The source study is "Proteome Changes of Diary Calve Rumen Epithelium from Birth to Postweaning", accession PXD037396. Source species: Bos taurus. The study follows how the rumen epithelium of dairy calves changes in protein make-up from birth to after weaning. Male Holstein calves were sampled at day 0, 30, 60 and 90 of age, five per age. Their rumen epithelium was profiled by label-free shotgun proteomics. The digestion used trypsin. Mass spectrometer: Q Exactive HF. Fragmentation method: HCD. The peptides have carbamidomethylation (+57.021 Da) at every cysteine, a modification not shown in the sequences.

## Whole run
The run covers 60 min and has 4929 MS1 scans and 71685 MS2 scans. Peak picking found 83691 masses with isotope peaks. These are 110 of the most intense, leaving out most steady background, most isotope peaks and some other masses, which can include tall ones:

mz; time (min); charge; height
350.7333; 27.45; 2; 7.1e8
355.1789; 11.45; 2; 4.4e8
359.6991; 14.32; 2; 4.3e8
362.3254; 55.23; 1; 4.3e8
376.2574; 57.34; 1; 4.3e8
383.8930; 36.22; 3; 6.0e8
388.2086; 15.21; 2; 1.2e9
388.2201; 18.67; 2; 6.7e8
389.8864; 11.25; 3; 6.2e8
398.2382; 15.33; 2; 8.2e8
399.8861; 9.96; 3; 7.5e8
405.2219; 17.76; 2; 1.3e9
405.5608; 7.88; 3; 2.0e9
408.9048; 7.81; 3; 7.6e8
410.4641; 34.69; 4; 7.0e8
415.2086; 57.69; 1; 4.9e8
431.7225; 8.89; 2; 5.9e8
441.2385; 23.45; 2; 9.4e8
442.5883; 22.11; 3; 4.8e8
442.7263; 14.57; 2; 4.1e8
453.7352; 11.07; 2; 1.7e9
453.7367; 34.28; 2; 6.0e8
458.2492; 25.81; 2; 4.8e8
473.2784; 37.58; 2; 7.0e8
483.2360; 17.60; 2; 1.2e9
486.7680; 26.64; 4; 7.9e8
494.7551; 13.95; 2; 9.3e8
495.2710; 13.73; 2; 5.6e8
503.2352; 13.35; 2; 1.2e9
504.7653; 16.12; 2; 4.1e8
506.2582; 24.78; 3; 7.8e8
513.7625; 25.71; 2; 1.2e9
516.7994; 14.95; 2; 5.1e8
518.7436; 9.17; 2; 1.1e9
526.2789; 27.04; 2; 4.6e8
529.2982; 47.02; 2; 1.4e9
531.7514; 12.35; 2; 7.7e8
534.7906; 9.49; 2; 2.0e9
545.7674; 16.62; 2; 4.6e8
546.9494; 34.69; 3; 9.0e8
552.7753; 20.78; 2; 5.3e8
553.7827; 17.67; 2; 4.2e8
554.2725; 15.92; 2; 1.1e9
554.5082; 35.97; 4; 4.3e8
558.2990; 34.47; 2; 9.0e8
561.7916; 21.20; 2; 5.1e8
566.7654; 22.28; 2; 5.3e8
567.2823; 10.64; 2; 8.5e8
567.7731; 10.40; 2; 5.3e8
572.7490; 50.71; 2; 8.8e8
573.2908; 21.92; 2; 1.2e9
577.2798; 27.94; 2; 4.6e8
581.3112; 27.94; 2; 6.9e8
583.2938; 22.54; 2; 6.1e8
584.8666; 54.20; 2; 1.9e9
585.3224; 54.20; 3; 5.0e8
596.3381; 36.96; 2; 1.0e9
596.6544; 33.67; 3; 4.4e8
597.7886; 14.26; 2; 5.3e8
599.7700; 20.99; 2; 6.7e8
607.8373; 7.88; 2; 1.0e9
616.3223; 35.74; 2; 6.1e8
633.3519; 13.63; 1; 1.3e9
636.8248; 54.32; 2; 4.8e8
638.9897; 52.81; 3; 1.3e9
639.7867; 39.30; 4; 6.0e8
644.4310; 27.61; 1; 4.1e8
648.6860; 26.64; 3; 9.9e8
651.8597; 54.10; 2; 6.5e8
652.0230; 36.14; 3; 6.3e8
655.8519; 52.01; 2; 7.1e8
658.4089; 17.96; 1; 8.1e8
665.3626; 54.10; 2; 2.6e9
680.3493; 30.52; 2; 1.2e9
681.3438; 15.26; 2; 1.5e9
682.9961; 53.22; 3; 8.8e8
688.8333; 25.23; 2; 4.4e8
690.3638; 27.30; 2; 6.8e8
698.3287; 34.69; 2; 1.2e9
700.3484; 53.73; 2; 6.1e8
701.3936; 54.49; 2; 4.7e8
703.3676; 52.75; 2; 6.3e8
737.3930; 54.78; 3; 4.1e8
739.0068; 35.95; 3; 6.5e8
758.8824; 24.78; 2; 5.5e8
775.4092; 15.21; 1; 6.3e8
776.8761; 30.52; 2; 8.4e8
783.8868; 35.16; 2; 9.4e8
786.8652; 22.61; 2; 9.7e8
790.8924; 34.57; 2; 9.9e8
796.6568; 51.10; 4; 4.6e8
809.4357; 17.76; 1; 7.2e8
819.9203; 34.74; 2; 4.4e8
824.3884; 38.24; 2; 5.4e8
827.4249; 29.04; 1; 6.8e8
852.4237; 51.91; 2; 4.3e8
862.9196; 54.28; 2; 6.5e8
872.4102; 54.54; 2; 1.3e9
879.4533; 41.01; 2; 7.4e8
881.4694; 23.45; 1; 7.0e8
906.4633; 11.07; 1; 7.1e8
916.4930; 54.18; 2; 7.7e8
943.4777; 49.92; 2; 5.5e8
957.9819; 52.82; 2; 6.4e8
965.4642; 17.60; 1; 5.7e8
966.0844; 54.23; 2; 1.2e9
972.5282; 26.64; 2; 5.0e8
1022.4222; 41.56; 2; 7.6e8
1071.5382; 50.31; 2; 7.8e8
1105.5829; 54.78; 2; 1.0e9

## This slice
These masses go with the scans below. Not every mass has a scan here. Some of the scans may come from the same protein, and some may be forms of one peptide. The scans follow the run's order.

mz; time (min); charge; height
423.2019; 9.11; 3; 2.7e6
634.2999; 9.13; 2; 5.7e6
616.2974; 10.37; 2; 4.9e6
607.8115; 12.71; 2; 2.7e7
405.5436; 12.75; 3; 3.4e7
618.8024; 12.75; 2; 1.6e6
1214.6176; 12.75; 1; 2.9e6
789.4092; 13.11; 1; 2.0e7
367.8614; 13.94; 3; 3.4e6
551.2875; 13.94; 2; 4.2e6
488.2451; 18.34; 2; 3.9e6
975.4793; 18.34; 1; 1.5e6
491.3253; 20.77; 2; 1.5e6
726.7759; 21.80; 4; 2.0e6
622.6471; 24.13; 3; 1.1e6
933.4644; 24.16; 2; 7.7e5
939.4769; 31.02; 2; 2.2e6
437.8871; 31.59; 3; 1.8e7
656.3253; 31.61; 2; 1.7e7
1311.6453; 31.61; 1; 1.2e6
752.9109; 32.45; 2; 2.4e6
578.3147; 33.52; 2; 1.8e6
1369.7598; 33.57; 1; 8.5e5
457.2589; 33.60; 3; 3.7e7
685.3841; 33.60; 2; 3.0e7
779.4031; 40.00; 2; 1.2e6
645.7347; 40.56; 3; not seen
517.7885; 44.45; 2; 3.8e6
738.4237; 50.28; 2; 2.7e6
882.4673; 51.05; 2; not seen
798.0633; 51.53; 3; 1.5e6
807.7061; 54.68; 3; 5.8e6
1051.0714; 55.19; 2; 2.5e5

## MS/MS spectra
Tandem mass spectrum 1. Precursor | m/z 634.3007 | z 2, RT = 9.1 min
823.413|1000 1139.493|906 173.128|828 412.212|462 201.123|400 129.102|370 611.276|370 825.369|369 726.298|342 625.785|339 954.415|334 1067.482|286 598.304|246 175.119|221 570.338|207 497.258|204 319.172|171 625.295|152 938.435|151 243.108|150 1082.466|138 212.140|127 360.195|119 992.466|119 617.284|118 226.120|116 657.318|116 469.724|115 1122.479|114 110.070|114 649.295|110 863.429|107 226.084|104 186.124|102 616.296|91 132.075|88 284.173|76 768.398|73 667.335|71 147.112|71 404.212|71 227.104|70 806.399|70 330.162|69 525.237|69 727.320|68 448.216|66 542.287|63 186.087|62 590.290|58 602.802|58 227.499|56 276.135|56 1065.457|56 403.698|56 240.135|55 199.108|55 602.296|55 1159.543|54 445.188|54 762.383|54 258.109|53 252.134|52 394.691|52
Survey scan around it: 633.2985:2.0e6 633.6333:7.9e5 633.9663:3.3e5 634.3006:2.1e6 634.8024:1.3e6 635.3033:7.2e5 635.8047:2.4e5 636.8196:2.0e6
Match: KGQEVDYEGSR
ID confidence: 99%
Protein: Protein disulfide-isomerase A4 (PDIA4, Q29RV1)
Fragment matches: 175.119 (y1); 186.124 (b2); 319.172 (y3); 448.216 (y4); 542.287 (b5); 611.276 (y5); 625.295 (precursor-H2O++); 625.785 (precursor-NH3++); 657.318 (b6); 726.298 (y6); 825.369 (y7); 954.415 (y8); 1065.457 (y9-NH3); 1082.466 (y9); 1122.479 (y10-NH3); 1139.493 (y10)

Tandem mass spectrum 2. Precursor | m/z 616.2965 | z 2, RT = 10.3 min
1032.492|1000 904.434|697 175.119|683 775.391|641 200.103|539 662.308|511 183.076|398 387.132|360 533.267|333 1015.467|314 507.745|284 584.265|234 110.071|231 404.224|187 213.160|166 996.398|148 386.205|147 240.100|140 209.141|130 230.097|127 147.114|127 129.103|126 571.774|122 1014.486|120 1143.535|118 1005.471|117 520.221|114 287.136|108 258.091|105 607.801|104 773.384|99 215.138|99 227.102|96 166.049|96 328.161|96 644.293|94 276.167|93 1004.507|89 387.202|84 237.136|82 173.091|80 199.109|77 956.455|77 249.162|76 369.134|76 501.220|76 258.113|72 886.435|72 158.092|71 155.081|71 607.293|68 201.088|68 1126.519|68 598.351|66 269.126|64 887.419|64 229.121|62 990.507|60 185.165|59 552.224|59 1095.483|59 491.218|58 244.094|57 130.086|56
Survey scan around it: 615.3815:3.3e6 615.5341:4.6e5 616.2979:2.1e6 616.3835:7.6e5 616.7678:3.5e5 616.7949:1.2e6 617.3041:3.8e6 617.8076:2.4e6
Match: AQQELEEQTR
ID confidence: 99%
Protein: Moesin (MSN, Q2HJ49)
Fragment matches: 158.092 (y1-NH3); 175.119 (y1); 183.076 (b2-NH3); 200.103 (b2); 276.167 (y2); 328.161 (b3); 387.202 (y3-NH3); 404.224 (y3); 501.220 (internal ELEE); 507.745 (y8-H2O++); 533.267 (y4); 571.774 (y9-H2O++); 607.293 (precursor-H2O++); 644.293 (y5-H2O); 662.308 (y5); 775.391 (y6); 904.434 (y7); 1014.486 (y8-H2O); 1015.467 (y8-NH3); 1032.492 (y8); 1143.535 (y9-NH3)

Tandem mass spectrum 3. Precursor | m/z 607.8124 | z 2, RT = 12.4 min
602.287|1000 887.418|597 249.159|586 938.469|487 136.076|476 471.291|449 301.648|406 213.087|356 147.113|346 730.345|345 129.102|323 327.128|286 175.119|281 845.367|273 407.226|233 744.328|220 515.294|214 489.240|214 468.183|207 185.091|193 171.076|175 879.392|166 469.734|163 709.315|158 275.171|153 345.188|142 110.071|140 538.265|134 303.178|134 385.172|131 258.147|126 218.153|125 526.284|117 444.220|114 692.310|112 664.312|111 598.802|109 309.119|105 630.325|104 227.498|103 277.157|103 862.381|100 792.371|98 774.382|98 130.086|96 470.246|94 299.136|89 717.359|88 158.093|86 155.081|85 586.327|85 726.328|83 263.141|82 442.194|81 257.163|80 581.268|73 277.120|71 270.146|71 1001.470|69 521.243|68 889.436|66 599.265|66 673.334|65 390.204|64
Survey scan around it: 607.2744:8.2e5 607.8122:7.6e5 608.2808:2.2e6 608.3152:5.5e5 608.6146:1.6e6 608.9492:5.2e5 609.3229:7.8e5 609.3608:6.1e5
Match: YLGGTHDPVQK
ID confidence: 99%
Protein: Carboxylic ester hydrolase (BREH1, Q5MYB8)
Fragment matches: 110.071 (immonium H); 129.102 (y1-H2O); 130.086 (y1-NH3); 136.076 (immonium Y); 147.113 (y1); 249.159 (a2); 257.163 (y2-H2O); 258.147 (y2-NH3); 275.171 (y2); 277.157 (b2); 469.734 (y9++); 471.291 (y4); 526.284 (y10++); 586.327 (y5); 598.802 (precursor-H2O++); 726.328 (b7-H2O); 744.328 (b7); 938.469 (y9)

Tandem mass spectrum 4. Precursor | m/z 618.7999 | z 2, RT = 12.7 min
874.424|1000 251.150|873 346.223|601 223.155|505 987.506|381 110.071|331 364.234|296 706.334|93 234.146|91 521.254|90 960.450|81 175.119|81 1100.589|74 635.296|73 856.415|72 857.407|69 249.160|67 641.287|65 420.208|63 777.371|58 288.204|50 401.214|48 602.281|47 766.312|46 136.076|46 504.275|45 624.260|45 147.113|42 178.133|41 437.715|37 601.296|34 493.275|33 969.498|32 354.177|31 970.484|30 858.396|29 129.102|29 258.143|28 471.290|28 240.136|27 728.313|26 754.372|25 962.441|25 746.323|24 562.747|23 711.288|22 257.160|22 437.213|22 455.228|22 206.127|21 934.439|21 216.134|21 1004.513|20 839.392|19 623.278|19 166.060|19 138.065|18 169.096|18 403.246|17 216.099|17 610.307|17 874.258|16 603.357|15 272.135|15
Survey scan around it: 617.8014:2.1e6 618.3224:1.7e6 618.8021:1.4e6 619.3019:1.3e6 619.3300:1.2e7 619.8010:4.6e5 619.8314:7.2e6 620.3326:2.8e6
Match: no confident match

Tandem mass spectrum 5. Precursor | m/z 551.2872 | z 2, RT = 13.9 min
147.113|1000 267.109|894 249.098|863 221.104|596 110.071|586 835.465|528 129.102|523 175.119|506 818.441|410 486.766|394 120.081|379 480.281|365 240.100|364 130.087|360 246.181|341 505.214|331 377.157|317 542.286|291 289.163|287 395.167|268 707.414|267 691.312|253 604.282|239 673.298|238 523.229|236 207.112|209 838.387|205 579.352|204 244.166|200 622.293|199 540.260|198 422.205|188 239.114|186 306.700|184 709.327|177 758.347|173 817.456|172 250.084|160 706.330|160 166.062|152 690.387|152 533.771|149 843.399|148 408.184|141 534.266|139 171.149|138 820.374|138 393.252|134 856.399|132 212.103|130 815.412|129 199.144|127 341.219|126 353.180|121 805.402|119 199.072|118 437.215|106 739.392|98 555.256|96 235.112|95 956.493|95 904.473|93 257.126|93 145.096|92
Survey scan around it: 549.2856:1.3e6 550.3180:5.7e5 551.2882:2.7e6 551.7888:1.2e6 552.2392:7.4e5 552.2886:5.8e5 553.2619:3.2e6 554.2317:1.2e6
Match: EHQQVSFVK
ID confidence: 99%
Protein: Glutaredoxin-3 (GLRX3, Q58DA7)
Fragment matches: 110.071 (immonium H); 120.081 (immonium F); 129.102 (y1-H2O); 130.087 (y1-NH3); 147.113 (y1); 239.114 (a2); 246.181 (y2); 249.098 (b2-H2O); 257.126 (internal QQ); 267.109 (b2); 377.157 (b3-H2O); 393.252 (y3); 395.167 (b3); 480.281 (y4); 486.766 (y8++); 505.214 (b4-H2O); 523.229 (b4); 542.286 (precursor-H2O++); 579.352 (y5); 604.282 (b5-H2O); 622.293 (b5); 690.387 (y6-NH3); 691.312 (b6-H2O); 707.414 (y6); 709.327 (b6); 817.456 (y7-H2O); 818.441 (y7-NH3); 835.465 (y7); 838.387 (b7-H2O); 856.399 (b7)

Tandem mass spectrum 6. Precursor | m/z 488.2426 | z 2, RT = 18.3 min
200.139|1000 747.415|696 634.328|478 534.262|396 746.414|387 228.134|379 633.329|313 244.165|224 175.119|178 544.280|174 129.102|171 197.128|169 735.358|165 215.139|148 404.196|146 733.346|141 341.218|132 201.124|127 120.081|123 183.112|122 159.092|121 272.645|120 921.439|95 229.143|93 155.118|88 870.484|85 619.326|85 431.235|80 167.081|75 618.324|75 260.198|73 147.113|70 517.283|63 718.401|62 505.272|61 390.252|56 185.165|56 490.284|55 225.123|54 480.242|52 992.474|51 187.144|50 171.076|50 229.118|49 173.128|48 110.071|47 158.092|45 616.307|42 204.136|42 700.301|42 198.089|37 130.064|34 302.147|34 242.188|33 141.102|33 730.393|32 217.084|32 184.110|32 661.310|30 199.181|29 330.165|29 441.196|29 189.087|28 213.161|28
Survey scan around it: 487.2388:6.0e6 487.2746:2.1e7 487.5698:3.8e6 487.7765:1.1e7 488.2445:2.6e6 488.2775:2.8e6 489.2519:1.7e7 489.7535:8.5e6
Match: ELDTICPK
ID confidence: 90%
Protein: Glutaredoxin-3 (GLRX3, Q58DA7)
Fragment matches: 129.102 (y1-H2O); 147.113 (y1); 215.139 (a2); 225.123 (b2-H2O); 244.165 (y2); 330.165 (a3); 404.196 (y3); 441.196 (b4-H2O); 517.283 (y4); 618.324 (y5); 733.346 (y6)
Another precursor seems to contribute: IKDIAWTEDSKR [z=3] - 175.119 (y1); 242.188 (b2); 505.272 (y4); 735.358 (y6); 921.439 (y7); 992.474 (y8)

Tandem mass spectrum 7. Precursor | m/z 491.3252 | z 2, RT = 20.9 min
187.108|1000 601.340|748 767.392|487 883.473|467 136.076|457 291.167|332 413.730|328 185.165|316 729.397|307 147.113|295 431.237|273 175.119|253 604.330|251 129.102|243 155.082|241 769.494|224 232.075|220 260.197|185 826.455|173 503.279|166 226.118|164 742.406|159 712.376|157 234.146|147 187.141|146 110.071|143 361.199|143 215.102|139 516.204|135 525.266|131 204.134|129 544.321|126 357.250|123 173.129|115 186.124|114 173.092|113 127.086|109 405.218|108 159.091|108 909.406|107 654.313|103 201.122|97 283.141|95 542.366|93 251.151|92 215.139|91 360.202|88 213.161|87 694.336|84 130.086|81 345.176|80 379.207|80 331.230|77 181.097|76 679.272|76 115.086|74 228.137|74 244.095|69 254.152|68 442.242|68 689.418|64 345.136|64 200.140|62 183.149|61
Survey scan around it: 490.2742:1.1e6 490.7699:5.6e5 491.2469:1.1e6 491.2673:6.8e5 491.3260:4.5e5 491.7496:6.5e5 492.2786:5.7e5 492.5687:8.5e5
Match: VINLGKPLK
ID confidence: 90%
Protein: Integrin alpha-6 (ITGA6, A0AAA9SAT9)
Fragment matches: 129.102 (y1-H2O); 130.086 (y1-NH3); 147.113 (y1); 185.165 (a2); 213.161 (b2); 260.197 (y2); 357.250 (y3); 542.366 (y5); 769.494 (y7)

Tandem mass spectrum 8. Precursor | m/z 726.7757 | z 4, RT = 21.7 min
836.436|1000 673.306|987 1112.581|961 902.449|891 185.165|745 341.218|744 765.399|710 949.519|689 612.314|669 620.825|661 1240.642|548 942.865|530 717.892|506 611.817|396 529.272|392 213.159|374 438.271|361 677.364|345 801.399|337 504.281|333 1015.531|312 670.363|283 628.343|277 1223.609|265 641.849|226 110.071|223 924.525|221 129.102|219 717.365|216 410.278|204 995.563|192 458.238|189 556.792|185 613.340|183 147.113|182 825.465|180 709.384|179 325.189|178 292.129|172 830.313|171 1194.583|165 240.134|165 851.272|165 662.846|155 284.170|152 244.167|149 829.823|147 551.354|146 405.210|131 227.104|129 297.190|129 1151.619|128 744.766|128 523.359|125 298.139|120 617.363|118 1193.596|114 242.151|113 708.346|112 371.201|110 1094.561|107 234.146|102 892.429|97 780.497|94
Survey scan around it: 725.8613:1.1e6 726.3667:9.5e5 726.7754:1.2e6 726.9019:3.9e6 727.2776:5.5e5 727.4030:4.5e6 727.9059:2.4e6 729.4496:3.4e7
Match: SGEWACCPAPEAVCCSDHQHCCPK isolated at M+1
ID confidence: 90%
Protein: Progranulin (GRN, E1BHY6)
Fragment matches: 110.071 (immonium H); 129.102 (y1-H2O); 147.113 (y1); 244.167 (y2); 744.766 (y11++); 829.823 (y13++); 851.272 (b7); 942.865 (y15++)

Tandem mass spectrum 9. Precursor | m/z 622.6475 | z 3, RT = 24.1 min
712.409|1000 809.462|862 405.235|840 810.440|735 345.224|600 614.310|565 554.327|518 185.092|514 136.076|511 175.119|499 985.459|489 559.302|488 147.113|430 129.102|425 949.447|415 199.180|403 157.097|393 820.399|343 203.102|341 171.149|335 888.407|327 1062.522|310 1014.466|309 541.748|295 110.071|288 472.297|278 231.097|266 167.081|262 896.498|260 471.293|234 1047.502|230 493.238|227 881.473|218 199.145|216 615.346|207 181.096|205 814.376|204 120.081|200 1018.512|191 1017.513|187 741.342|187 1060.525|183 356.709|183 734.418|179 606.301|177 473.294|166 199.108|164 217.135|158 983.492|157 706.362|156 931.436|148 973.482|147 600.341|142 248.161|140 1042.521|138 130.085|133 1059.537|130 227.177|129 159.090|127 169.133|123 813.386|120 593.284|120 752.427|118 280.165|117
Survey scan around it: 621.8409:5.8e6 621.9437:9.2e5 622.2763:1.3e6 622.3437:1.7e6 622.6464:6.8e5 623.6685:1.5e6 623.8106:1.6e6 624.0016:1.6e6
Match: KPVSAAPTEPFDNTTYK
ID confidence: 90%
Protein: NADH dehydrogenase [ubiquinone] flavoprotein 3, mitochondrial (NDUFV3, P25712)
Fragment matches: 120.081 (immonium F); 129.102 (y1-H2O); 130.085 (y1-NH3); 136.076 (immonium Y); 147.113 (y1); 493.238 (y8++); 554.327 (b6); 734.418 (b8-H2O); 741.342 (y6); 752.427 (b8); 881.473 (b9); 888.407 (y7); 985.459 (y8)

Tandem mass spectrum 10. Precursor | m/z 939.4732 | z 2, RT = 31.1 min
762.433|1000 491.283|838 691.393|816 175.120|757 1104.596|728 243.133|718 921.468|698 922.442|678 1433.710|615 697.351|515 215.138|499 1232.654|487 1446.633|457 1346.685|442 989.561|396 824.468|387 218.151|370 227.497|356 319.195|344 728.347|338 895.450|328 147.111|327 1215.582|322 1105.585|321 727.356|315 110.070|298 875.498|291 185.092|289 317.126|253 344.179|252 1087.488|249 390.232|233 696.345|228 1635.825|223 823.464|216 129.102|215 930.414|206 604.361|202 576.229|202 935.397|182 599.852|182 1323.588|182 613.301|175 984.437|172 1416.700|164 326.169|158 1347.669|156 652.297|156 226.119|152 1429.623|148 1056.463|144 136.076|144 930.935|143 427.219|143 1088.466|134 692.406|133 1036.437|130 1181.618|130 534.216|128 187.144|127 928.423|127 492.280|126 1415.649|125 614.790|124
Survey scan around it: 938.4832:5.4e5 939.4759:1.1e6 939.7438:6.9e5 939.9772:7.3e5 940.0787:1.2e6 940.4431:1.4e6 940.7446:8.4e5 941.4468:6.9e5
Match: LETTSNQDNLASITATAK
ID confidence: 99%
Protein: Integrin alpha-6 (ITGA6, A0AAA9SAT9)
Fragment matches: 129.102 (y1-H2O); 147.111 (y1); 215.138 (a2); 218.151 (y2); 243.133 (b2); 319.195 (y3); 326.169 (b3-H2O); 344.179 (b3); 390.232 (y4); 427.219 (b4-H2O); 491.283 (y5); 604.361 (y6); 691.393 (y7); 762.433 (y8); 989.561 (y10); 1104.596 (y11); 1232.654 (y12); 1346.685 (y13); 1416.700 (y14-NH3); 1433.710 (y14); 1635.825 (y16)

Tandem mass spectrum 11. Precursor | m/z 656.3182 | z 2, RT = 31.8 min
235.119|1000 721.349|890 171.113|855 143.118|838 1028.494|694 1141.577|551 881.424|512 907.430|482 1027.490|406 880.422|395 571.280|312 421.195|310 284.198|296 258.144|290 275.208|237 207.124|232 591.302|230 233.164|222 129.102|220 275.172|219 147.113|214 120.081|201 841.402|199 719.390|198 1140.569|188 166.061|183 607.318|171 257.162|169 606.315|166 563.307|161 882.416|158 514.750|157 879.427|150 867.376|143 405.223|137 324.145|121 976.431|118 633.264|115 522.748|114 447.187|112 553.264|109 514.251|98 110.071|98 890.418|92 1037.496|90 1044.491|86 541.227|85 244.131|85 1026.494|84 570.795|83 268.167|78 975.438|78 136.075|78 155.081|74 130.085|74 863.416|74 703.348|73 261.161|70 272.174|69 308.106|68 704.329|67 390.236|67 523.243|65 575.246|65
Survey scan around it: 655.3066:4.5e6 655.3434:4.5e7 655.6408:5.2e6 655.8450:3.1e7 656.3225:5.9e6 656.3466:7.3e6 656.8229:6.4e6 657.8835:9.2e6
Match: GLPHWPAYDQK
ID confidence: 90%
Protein: Carboxylic ester hydrolase (BREH1, Q5MYB8)
Fragment matches: 110.071 (immonium H); 129.102 (y1-H2O); 130.085 (y1-NH3); 136.075 (immonium Y); 143.118 (a2); 147.113 (y1); 171.113 (b2); 257.162 (y2-H2O); 258.144 (y2-NH3); 268.167 (b3); 275.172 (y2); 405.223 (b4); 447.187 (internal PAYD); 522.748 (y8++); 553.264 (y4); 563.307 (a5); 571.280 (y9++); 575.246 (internal PAYDQ); 591.302 (b5); 703.348 (y6-H2O); 704.329 (y6-NH3); 721.349 (y6); 890.418 (y7-NH3); 907.430 (y7); 1026.494 (y8-H2O); 1037.496 (b9); 1044.491 (y8)
Another precursor seems to contribute: AVLFCLSEDKK [z=2] - 275.208 (y2); 284.198 (b3); 390.236 (y3); 719.390 (y6); 879.427 (y7)

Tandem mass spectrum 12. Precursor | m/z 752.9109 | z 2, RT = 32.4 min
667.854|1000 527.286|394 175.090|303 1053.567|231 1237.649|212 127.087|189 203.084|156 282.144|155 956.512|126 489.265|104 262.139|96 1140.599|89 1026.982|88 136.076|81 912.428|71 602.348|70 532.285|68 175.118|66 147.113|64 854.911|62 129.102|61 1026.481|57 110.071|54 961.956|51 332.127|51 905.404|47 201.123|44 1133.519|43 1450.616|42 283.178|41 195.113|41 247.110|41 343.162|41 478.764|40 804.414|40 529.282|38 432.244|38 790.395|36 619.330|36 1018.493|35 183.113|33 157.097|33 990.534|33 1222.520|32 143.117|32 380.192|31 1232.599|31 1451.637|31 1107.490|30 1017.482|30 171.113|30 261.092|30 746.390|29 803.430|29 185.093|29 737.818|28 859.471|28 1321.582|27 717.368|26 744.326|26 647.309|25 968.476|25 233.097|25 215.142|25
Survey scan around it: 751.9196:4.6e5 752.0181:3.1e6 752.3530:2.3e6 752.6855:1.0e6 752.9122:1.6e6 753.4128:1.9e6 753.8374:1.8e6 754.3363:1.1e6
Match: GLPPSPPIVDTAQGR
ID confidence: 99%
Protein: Carboxylic ester hydrolase (BREH1, Q5MYB8)
Fragment matches: 143.117 (a2); 157.097 (internal PS-CO); 171.113 (b2); 175.118 (y1); 185.093 (internal PS); 195.113 (internal PP); 282.144 (internal PPS); 478.764 (y9++); 527.286 (y10++); 532.285 (y5); 619.330 (y12++); 647.309 (y6); 667.854 (y13++); 859.471 (y8); 956.512 (y9); 1053.567 (y10); 1140.599 (y11); 1237.649 (y12)

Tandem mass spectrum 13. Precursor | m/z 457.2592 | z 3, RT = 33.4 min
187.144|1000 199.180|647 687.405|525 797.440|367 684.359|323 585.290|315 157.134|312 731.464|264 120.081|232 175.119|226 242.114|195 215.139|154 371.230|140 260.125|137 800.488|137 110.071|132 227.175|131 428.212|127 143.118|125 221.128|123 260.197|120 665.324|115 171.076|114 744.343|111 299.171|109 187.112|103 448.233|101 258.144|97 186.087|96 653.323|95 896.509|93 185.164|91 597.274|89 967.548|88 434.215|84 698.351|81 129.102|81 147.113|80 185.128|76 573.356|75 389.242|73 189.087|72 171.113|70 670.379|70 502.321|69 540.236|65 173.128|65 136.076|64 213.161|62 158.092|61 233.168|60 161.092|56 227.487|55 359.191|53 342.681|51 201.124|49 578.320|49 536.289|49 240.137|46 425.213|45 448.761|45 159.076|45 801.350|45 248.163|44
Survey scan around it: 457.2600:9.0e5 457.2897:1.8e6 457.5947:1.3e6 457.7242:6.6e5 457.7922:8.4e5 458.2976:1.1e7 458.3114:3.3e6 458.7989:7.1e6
Match: TITSAVLVHCLR
ID confidence: 99%
Protein: Carboxylic ester hydrolase (BREH1, Q5MYB8)
Fragment matches: 110.071 (immonium H); 158.092 (y1-NH3); 175.119 (y1); 187.144 (a2); 215.139 (b2); 242.114 (internal TSA-H2O); 258.144 (internal SAV); 260.125 (internal TSA); 342.681 (y5++); 359.191 (internal TSAV); 371.230 (internal SAVL); 448.233 (y3); 448.761 (y7++); 578.320 (y10++); 585.290 (y4); 684.359 (y5); 797.440 (y6); 896.509 (y7); 967.548 (y8)

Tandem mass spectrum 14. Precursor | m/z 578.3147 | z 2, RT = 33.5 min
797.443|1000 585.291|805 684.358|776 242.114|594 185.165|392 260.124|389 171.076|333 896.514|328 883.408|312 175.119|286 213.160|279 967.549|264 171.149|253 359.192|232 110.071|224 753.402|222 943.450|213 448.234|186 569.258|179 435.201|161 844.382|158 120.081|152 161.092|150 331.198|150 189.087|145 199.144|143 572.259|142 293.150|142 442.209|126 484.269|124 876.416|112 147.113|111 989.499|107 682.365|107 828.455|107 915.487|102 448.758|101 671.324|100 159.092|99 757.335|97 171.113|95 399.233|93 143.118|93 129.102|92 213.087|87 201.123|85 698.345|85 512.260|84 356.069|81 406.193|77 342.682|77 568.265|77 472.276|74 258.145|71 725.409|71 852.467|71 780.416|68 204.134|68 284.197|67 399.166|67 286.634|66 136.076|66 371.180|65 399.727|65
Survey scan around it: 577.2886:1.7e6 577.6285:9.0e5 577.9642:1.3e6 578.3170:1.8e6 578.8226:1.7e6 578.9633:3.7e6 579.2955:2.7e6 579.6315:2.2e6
Compared with scan 13, the neutral mass is about 214.14 Da lighter. Recurring here: scan 13's y3, y4, y5, y5++, y6, y7, y7++ and y8.
Match: TSAVLVHCLR
ID confidence: 99%
Protein: Carboxylic ester hydrolase (BREH1, Q5MYB8)
Fragment matches: 110.071 (immonium H); 143.118 (internal AV-CO); 161.092 (a2); 171.076 (b2-H2O); 171.113 (internal AV); 175.119 (y1); 185.165 (internal VL-CO); 189.087 (b2); 213.160 (internal VL); 242.114 (b3-H2O); 258.145 (internal SAV); 260.124 (b3); 284.197 (internal AVL); 331.198 (a4); 342.682 (y5++); 359.192 (b4); 448.234 (y3); 448.758 (y7++); 472.276 (b5); 568.265 (y4-NH3); 585.291 (y4); 684.358 (y5); 780.416 (y6-NH3); 797.443 (y6); 896.514 (y7); 967.549 (y8)

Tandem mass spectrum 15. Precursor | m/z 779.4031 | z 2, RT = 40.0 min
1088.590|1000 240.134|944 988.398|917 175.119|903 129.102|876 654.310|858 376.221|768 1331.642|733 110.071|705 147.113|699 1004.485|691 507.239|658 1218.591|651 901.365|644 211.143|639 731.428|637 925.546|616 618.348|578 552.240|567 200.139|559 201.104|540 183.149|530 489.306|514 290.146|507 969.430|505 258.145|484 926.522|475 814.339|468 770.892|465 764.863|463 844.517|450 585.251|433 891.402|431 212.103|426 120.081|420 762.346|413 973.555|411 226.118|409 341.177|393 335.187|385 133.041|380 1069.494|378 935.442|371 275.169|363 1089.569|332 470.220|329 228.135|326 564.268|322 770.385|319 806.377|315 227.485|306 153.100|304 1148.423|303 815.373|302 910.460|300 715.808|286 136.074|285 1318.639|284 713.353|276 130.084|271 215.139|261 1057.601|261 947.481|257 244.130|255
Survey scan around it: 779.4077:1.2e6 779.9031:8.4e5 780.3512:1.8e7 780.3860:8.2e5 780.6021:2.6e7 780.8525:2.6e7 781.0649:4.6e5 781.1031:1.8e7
Match: [-17.0265]-QKTEDELLEITQK
ID confidence: 99%
Protein: Carboxylic ester hydrolase (BREH1, Q5MYB8)
Fragment matches: 129.102 (y1-H2O); 130.084 (y1-NH3); 147.113 (y1); 240.134 (b2); 258.145 (y2-NH3); 275.169 (y2); 341.177 (b3); 376.221 (y3); 470.220 (b4); 489.306 (y4); 585.251 (b5); 618.348 (y5); 731.428 (y6); 770.385 (precursor-H2O++); 770.892 (precursor-NH3++); 844.517 (y7); 973.555 (y8); 1069.494 (b9); 1088.590 (y9)
Another precursor seems to contribute: LPMPNLKDELHHSGWNTCSSCFGDSTK [z=4] - 211.143 (b2); 507.239 (y5); 654.310 (y6); 814.339 (y7); 901.365 (y8); 988.398 (y9)

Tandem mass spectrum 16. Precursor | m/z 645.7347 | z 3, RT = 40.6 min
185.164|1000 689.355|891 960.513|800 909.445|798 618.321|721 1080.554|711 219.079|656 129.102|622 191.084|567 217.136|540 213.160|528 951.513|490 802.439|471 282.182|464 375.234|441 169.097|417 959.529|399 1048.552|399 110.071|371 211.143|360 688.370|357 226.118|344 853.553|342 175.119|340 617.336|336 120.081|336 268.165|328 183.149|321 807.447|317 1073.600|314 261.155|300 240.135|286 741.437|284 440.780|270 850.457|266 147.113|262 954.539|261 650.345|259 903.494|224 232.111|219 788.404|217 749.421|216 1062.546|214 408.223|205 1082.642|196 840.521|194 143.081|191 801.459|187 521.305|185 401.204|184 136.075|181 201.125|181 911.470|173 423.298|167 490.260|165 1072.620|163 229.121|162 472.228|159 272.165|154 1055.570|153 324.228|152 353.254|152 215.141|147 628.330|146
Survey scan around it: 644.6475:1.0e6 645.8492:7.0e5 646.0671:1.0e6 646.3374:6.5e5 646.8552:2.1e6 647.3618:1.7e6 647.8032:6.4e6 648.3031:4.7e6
Match: NLRPLFVNKPLIVVANK
ID confidence: 90%
Protein: Nucleolar GTP-binding protein 1 (GTPBP4, A0AAA9T915)
Fragment matches: 120.081 (immonium F); 129.102 (y1-H2O); 147.113 (y1); 261.155 (y2); 741.437 (b6); 853.553 (y8); 954.539 (b8); 1082.642 (b9)
Another precursor seems to contribute: SMLGTLAGANSLR [z=2] - 175.119 (y1); 219.079 (b2); 375.234 (y3); 617.336 (y6); 688.370 (y7); 801.459 (y8); 959.529 (y10)

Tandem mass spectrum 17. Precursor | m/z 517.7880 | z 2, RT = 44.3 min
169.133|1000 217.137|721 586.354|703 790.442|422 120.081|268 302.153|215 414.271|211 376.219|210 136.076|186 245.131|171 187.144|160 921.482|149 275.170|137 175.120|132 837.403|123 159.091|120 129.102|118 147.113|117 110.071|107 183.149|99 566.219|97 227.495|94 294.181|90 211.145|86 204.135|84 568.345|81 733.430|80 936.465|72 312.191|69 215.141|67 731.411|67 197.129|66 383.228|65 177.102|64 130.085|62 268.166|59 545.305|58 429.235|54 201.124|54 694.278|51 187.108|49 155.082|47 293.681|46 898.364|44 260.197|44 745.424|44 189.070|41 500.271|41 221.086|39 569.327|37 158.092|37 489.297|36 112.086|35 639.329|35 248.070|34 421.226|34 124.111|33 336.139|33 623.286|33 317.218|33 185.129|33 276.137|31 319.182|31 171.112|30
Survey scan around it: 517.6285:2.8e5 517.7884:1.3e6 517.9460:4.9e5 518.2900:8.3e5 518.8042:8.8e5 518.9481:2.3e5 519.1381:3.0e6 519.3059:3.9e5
Match: LMGFPLTAGK
ID confidence: 99%
Protein: Carboxylic ester hydrolase (BREH1, Q5MYB8)
Fragment matches: 120.081 (immonium F); 129.102 (y1-H2O); 130.085 (y1-NH3); 147.113 (y1); 183.149 (internal PL-CO); 187.108 (y2-NH3); 189.070 (internal MG); 204.135 (y2); 211.145 (internal PL); 217.137 (a2); 245.131 (b2); 275.170 (y3); 293.681 (y6++); 294.181 (internal PLT-H2O); 302.153 (b3); 312.191 (internal PLT); 336.139 (internal MGF); 376.219 (y4); 383.228 (internal PLTA); 489.297 (y5); 568.345 (y6-H2O); 569.327 (y6-NH3); 586.354 (y6); 733.430 (y7); 790.442 (y8); 921.482 (y9)

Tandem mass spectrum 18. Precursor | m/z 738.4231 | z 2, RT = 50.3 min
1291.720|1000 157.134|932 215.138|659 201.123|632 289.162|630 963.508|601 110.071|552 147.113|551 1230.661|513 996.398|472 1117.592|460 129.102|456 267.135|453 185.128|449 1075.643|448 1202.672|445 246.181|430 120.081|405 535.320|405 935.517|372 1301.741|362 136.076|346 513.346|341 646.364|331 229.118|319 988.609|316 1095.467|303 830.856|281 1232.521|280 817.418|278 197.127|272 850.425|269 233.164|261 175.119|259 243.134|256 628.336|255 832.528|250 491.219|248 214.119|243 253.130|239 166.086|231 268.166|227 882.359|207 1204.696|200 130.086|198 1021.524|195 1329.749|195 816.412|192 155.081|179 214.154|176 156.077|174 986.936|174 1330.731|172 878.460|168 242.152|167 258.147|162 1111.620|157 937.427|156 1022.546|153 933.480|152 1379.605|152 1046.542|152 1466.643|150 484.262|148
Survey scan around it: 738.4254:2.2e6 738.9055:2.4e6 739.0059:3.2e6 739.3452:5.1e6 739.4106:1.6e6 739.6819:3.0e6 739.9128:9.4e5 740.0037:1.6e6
Match: AISESGVALTSTLVK
ID confidence: 99%
Protein: a variant or close relative of Carboxylic ester hydrolase (BREH1, Q5MYB8)
Fragment matches: 129.102 (y1-H2O); 130.086 (y1-NH3); 147.113 (y1); 157.134 (a2); 185.128 (b2); 246.181 (y2); 646.364 (y13++); 832.528 (y8); 988.609 (y10); 1075.643 (y11); 1117.592 (b12); 1202.672 (a13); 1204.696 (y12); 1230.661 (b13); 1291.720 (y13); 1301.741 (a14); 1329.749 (b14)

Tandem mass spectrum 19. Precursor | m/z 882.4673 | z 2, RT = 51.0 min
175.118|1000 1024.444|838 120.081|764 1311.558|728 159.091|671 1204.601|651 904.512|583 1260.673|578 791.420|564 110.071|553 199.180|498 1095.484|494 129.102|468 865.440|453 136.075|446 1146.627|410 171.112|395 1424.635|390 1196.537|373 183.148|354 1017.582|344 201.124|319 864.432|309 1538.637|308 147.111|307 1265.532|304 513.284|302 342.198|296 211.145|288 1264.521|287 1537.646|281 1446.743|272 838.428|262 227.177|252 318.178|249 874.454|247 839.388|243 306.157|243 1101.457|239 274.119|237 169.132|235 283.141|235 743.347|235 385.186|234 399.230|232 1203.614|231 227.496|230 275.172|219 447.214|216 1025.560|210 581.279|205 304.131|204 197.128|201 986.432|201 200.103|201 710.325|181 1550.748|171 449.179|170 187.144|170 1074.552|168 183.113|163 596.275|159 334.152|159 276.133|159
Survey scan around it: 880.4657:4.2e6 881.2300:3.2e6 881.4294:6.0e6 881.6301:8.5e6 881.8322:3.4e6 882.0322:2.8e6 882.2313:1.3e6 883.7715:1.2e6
Match: VAFWNELLSQEATKK
ID confidence: 99%
Protein: Carboxylic ester hydrolase (BREH1, Q5MYB8)
Fragment matches: 120.081 (immonium F); 129.102 (y1-H2O); 147.111 (y1); 159.091 (immonium W); 171.112 (b2); 318.178 (b3); 791.420 (y7); 904.512 (y8); 1017.582 (y9); 1146.627 (y10); 1260.673 (y11); 1446.743 (y12)
Another precursor seems to contribute: LDILDTAGQEEFGAMR [z=2] - 175.118 (y1); 306.157 (y2); 342.198 (b3); 581.279 (y5); 710.325 (y6); 1024.444 (y9); 1095.484 (y10); 1311.558 (y12); 1424.635 (y13)

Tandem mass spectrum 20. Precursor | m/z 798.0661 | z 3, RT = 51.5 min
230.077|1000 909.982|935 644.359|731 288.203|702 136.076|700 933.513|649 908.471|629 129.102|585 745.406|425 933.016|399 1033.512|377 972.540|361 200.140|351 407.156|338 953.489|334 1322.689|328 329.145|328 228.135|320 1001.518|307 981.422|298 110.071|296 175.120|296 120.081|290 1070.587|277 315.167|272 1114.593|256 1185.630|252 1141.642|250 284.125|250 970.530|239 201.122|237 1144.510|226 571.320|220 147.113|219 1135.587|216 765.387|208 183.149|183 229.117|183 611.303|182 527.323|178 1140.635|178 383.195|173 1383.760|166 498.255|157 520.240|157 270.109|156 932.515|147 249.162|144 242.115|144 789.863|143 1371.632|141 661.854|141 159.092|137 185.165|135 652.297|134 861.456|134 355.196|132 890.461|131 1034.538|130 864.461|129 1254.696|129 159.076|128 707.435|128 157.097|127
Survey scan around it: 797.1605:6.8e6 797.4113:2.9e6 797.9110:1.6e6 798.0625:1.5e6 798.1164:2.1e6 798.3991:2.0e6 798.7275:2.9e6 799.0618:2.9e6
Match: TKFSEDCLYLNIYTPADLTK
ID confidence: 90%
Protein: Carboxylic ester hydrolase (BREH1, Q5MYB8)
Fragment matches: 120.081 (immonium F); 129.102 (y1-H2O); 136.076 (immonium Y); 147.113 (y1); 284.125 (internal PAD); 498.255 (internal PADLT); 644.359 (y6); 745.406 (y7); 890.461 (y8-H2O); 908.471 (y8); 981.422 (b8); 1135.587 (y10); 1144.510 (b9); 1371.632 (b11)

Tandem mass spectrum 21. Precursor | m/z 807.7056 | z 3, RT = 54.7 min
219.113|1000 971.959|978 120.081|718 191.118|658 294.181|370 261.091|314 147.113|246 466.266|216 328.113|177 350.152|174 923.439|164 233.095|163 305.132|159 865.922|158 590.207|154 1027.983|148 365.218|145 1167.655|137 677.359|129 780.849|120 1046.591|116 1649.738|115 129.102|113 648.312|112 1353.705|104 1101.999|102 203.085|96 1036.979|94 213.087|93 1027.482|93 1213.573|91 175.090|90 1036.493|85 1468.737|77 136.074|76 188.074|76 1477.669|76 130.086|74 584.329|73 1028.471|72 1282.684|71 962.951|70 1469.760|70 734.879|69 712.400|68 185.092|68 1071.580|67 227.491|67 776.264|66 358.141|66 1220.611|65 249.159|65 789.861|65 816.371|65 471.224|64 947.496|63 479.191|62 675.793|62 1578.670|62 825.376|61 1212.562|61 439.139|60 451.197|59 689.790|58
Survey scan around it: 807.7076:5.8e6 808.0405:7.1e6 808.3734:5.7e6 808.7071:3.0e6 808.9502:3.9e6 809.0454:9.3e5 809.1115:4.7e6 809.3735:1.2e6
Match: FAMEPDDFDADALRDFVTAFK
ID confidence: 99%
Protein: Protein disulfide-isomerase A4 (PDIA4, Q29RV1)
Fragment matches: 120.081 (immonium F); 129.102 (y1-H2O); 130.086 (y1-NH3); 147.113 (y1); 175.090 (internal AM-CO); 185.092 (internal PD-CO); 191.118 (a2); 203.085 (internal AM); 213.087 (internal PD); 219.113 (b2); 233.095 (internal ME-CO); 261.091 (internal ME); 294.181 (y2); 328.113 (internal PDD); 350.152 (b3); 358.141 (internal MEP); 365.218 (y3); 451.197 (a4); 466.266 (y4); 479.191 (b4); 584.329 (y10++); 590.207 (internal PDDFD); 677.359 (y12++); 712.400 (y6); 734.879 (y13++); 865.922 (y15++); 923.439 (y16++); 962.951 (y17-H2O++); 971.959 (y17++); 1027.482 (y18-H2O++); 1027.983 (y18-NH3++); 1036.493 (y18++); 1101.999 (y19++); 1167.655 (y10); 1282.684 (y11); 1353.705 (y12); 1468.737 (y13)

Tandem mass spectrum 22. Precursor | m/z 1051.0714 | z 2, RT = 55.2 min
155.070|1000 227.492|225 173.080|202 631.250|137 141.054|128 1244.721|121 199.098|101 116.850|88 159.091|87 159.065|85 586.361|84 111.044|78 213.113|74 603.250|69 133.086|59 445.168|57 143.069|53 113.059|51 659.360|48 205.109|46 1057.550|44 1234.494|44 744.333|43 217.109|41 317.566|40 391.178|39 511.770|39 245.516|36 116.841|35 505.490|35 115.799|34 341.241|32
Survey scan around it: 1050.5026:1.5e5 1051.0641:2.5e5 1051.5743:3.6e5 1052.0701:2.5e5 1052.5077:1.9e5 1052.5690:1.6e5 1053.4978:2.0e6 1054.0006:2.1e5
Match: Q[-17.0265]EFGWILPLLMGFPLTAGK
ID confidence: 30%
Protein: Carboxylic ester hydrolase (BREH1, Q5MYB8), if the peptide is right
Fragment matches: 159.091 (immonium W); 445.168 (b4); 586.361 (y6); 631.250 (b5); 744.333 (b6); 1244.721 (y12)

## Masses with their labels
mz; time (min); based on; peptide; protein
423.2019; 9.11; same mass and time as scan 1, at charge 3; KGQEVDYEGSR; PDIA4
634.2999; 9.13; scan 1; KGQEVDYEGSR; PDIA4
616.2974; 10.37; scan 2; AQQELEEQTR; MSN
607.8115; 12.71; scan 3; YLGGTHDPVQK; BREH1
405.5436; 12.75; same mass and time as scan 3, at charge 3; YLGGTHDPVQK; BREH1
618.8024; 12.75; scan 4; unlabelled; -
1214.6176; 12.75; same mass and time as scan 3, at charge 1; YLGGTHDPVQK; BREH1
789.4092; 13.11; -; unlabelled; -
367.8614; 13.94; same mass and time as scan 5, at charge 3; EHQQVSFVK; GLRX3
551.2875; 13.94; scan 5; EHQQVSFVK; GLRX3
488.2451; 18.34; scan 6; ELDTICPK; GLRX3
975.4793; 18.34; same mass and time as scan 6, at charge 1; ELDTICPK; GLRX3
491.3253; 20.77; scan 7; VINLGKPLK; ITGA6
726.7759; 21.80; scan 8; SGEWACCPAPEAVCCSDHQHCCPK isolated at M+1; GRN
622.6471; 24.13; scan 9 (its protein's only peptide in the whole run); KPVSAAPTEPFDNTTYK; NDUFV3 (rests on one peptide)
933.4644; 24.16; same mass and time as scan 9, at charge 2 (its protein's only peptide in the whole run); KPVSAAPTEPFDNTTYK; NDUFV3 (rests on one peptide)
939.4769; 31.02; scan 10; LETTSNQDNLASITATAK; ITGA6
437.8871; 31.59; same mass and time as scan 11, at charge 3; GLPHWPAYDQK; BREH1
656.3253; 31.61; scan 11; GLPHWPAYDQK; BREH1
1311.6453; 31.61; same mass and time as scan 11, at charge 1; GLPHWPAYDQK; BREH1
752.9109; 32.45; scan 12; GLPPSPPIVDTAQGR; BREH1
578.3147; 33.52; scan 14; TSAVLVHCLR; BREH1
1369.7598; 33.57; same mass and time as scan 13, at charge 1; TITSAVLVHCLR; BREH1
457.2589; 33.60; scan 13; TITSAVLVHCLR; BREH1
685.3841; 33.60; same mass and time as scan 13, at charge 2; TITSAVLVHCLR; BREH1
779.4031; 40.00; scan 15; [-17.0265]-QKTEDELLEITQK; BREH1
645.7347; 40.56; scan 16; NLRPLFVNKPLIVVANK; GTPBP4
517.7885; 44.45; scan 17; LMGFPLTAGK; BREH1
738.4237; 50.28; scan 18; AISESGVALTSTLVK; a variant or close relative of BREH1
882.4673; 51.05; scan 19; VAFWNELLSQEATKK; BREH1
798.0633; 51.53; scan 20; TKFSEDCLYLNIYTPADLTK; BREH1
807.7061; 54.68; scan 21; FAMEPDDFDADALRDFVTAFK; PDIA4
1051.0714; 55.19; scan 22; Q[-17.0265]EFGWILPLLMGFPLTAGK (only a guess); BREH1, if the peptide is right

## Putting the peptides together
- Scans 1 and 21: 2 peptides of Protein disulfide-isomerase A4 (PDIA4, Q29RV1). These scans cover residues 144-154 and 484-504 of its 643 residues.
- Scans 3, 11, 12, 13, 14, 15, 17, 18, 19 and 20: 10 peptides of Carboxylic ester hydrolase (BREH1, Q5MYB8) or of its close relatives. Scan 22 may belong here too.
- Scans 5 and 6: 2 peptides of Glutaredoxin-3 (GLRX3, Q58DA7). These scans cover residues 58-66 and 223-230 of its 334 residues.
- Scans 7 and 10: 2 peptides of Integrin alpha-6 (ITGA6, A0AAA9SAT9). These scans cover residues 773-790 and 836-844 of its 1073 residues.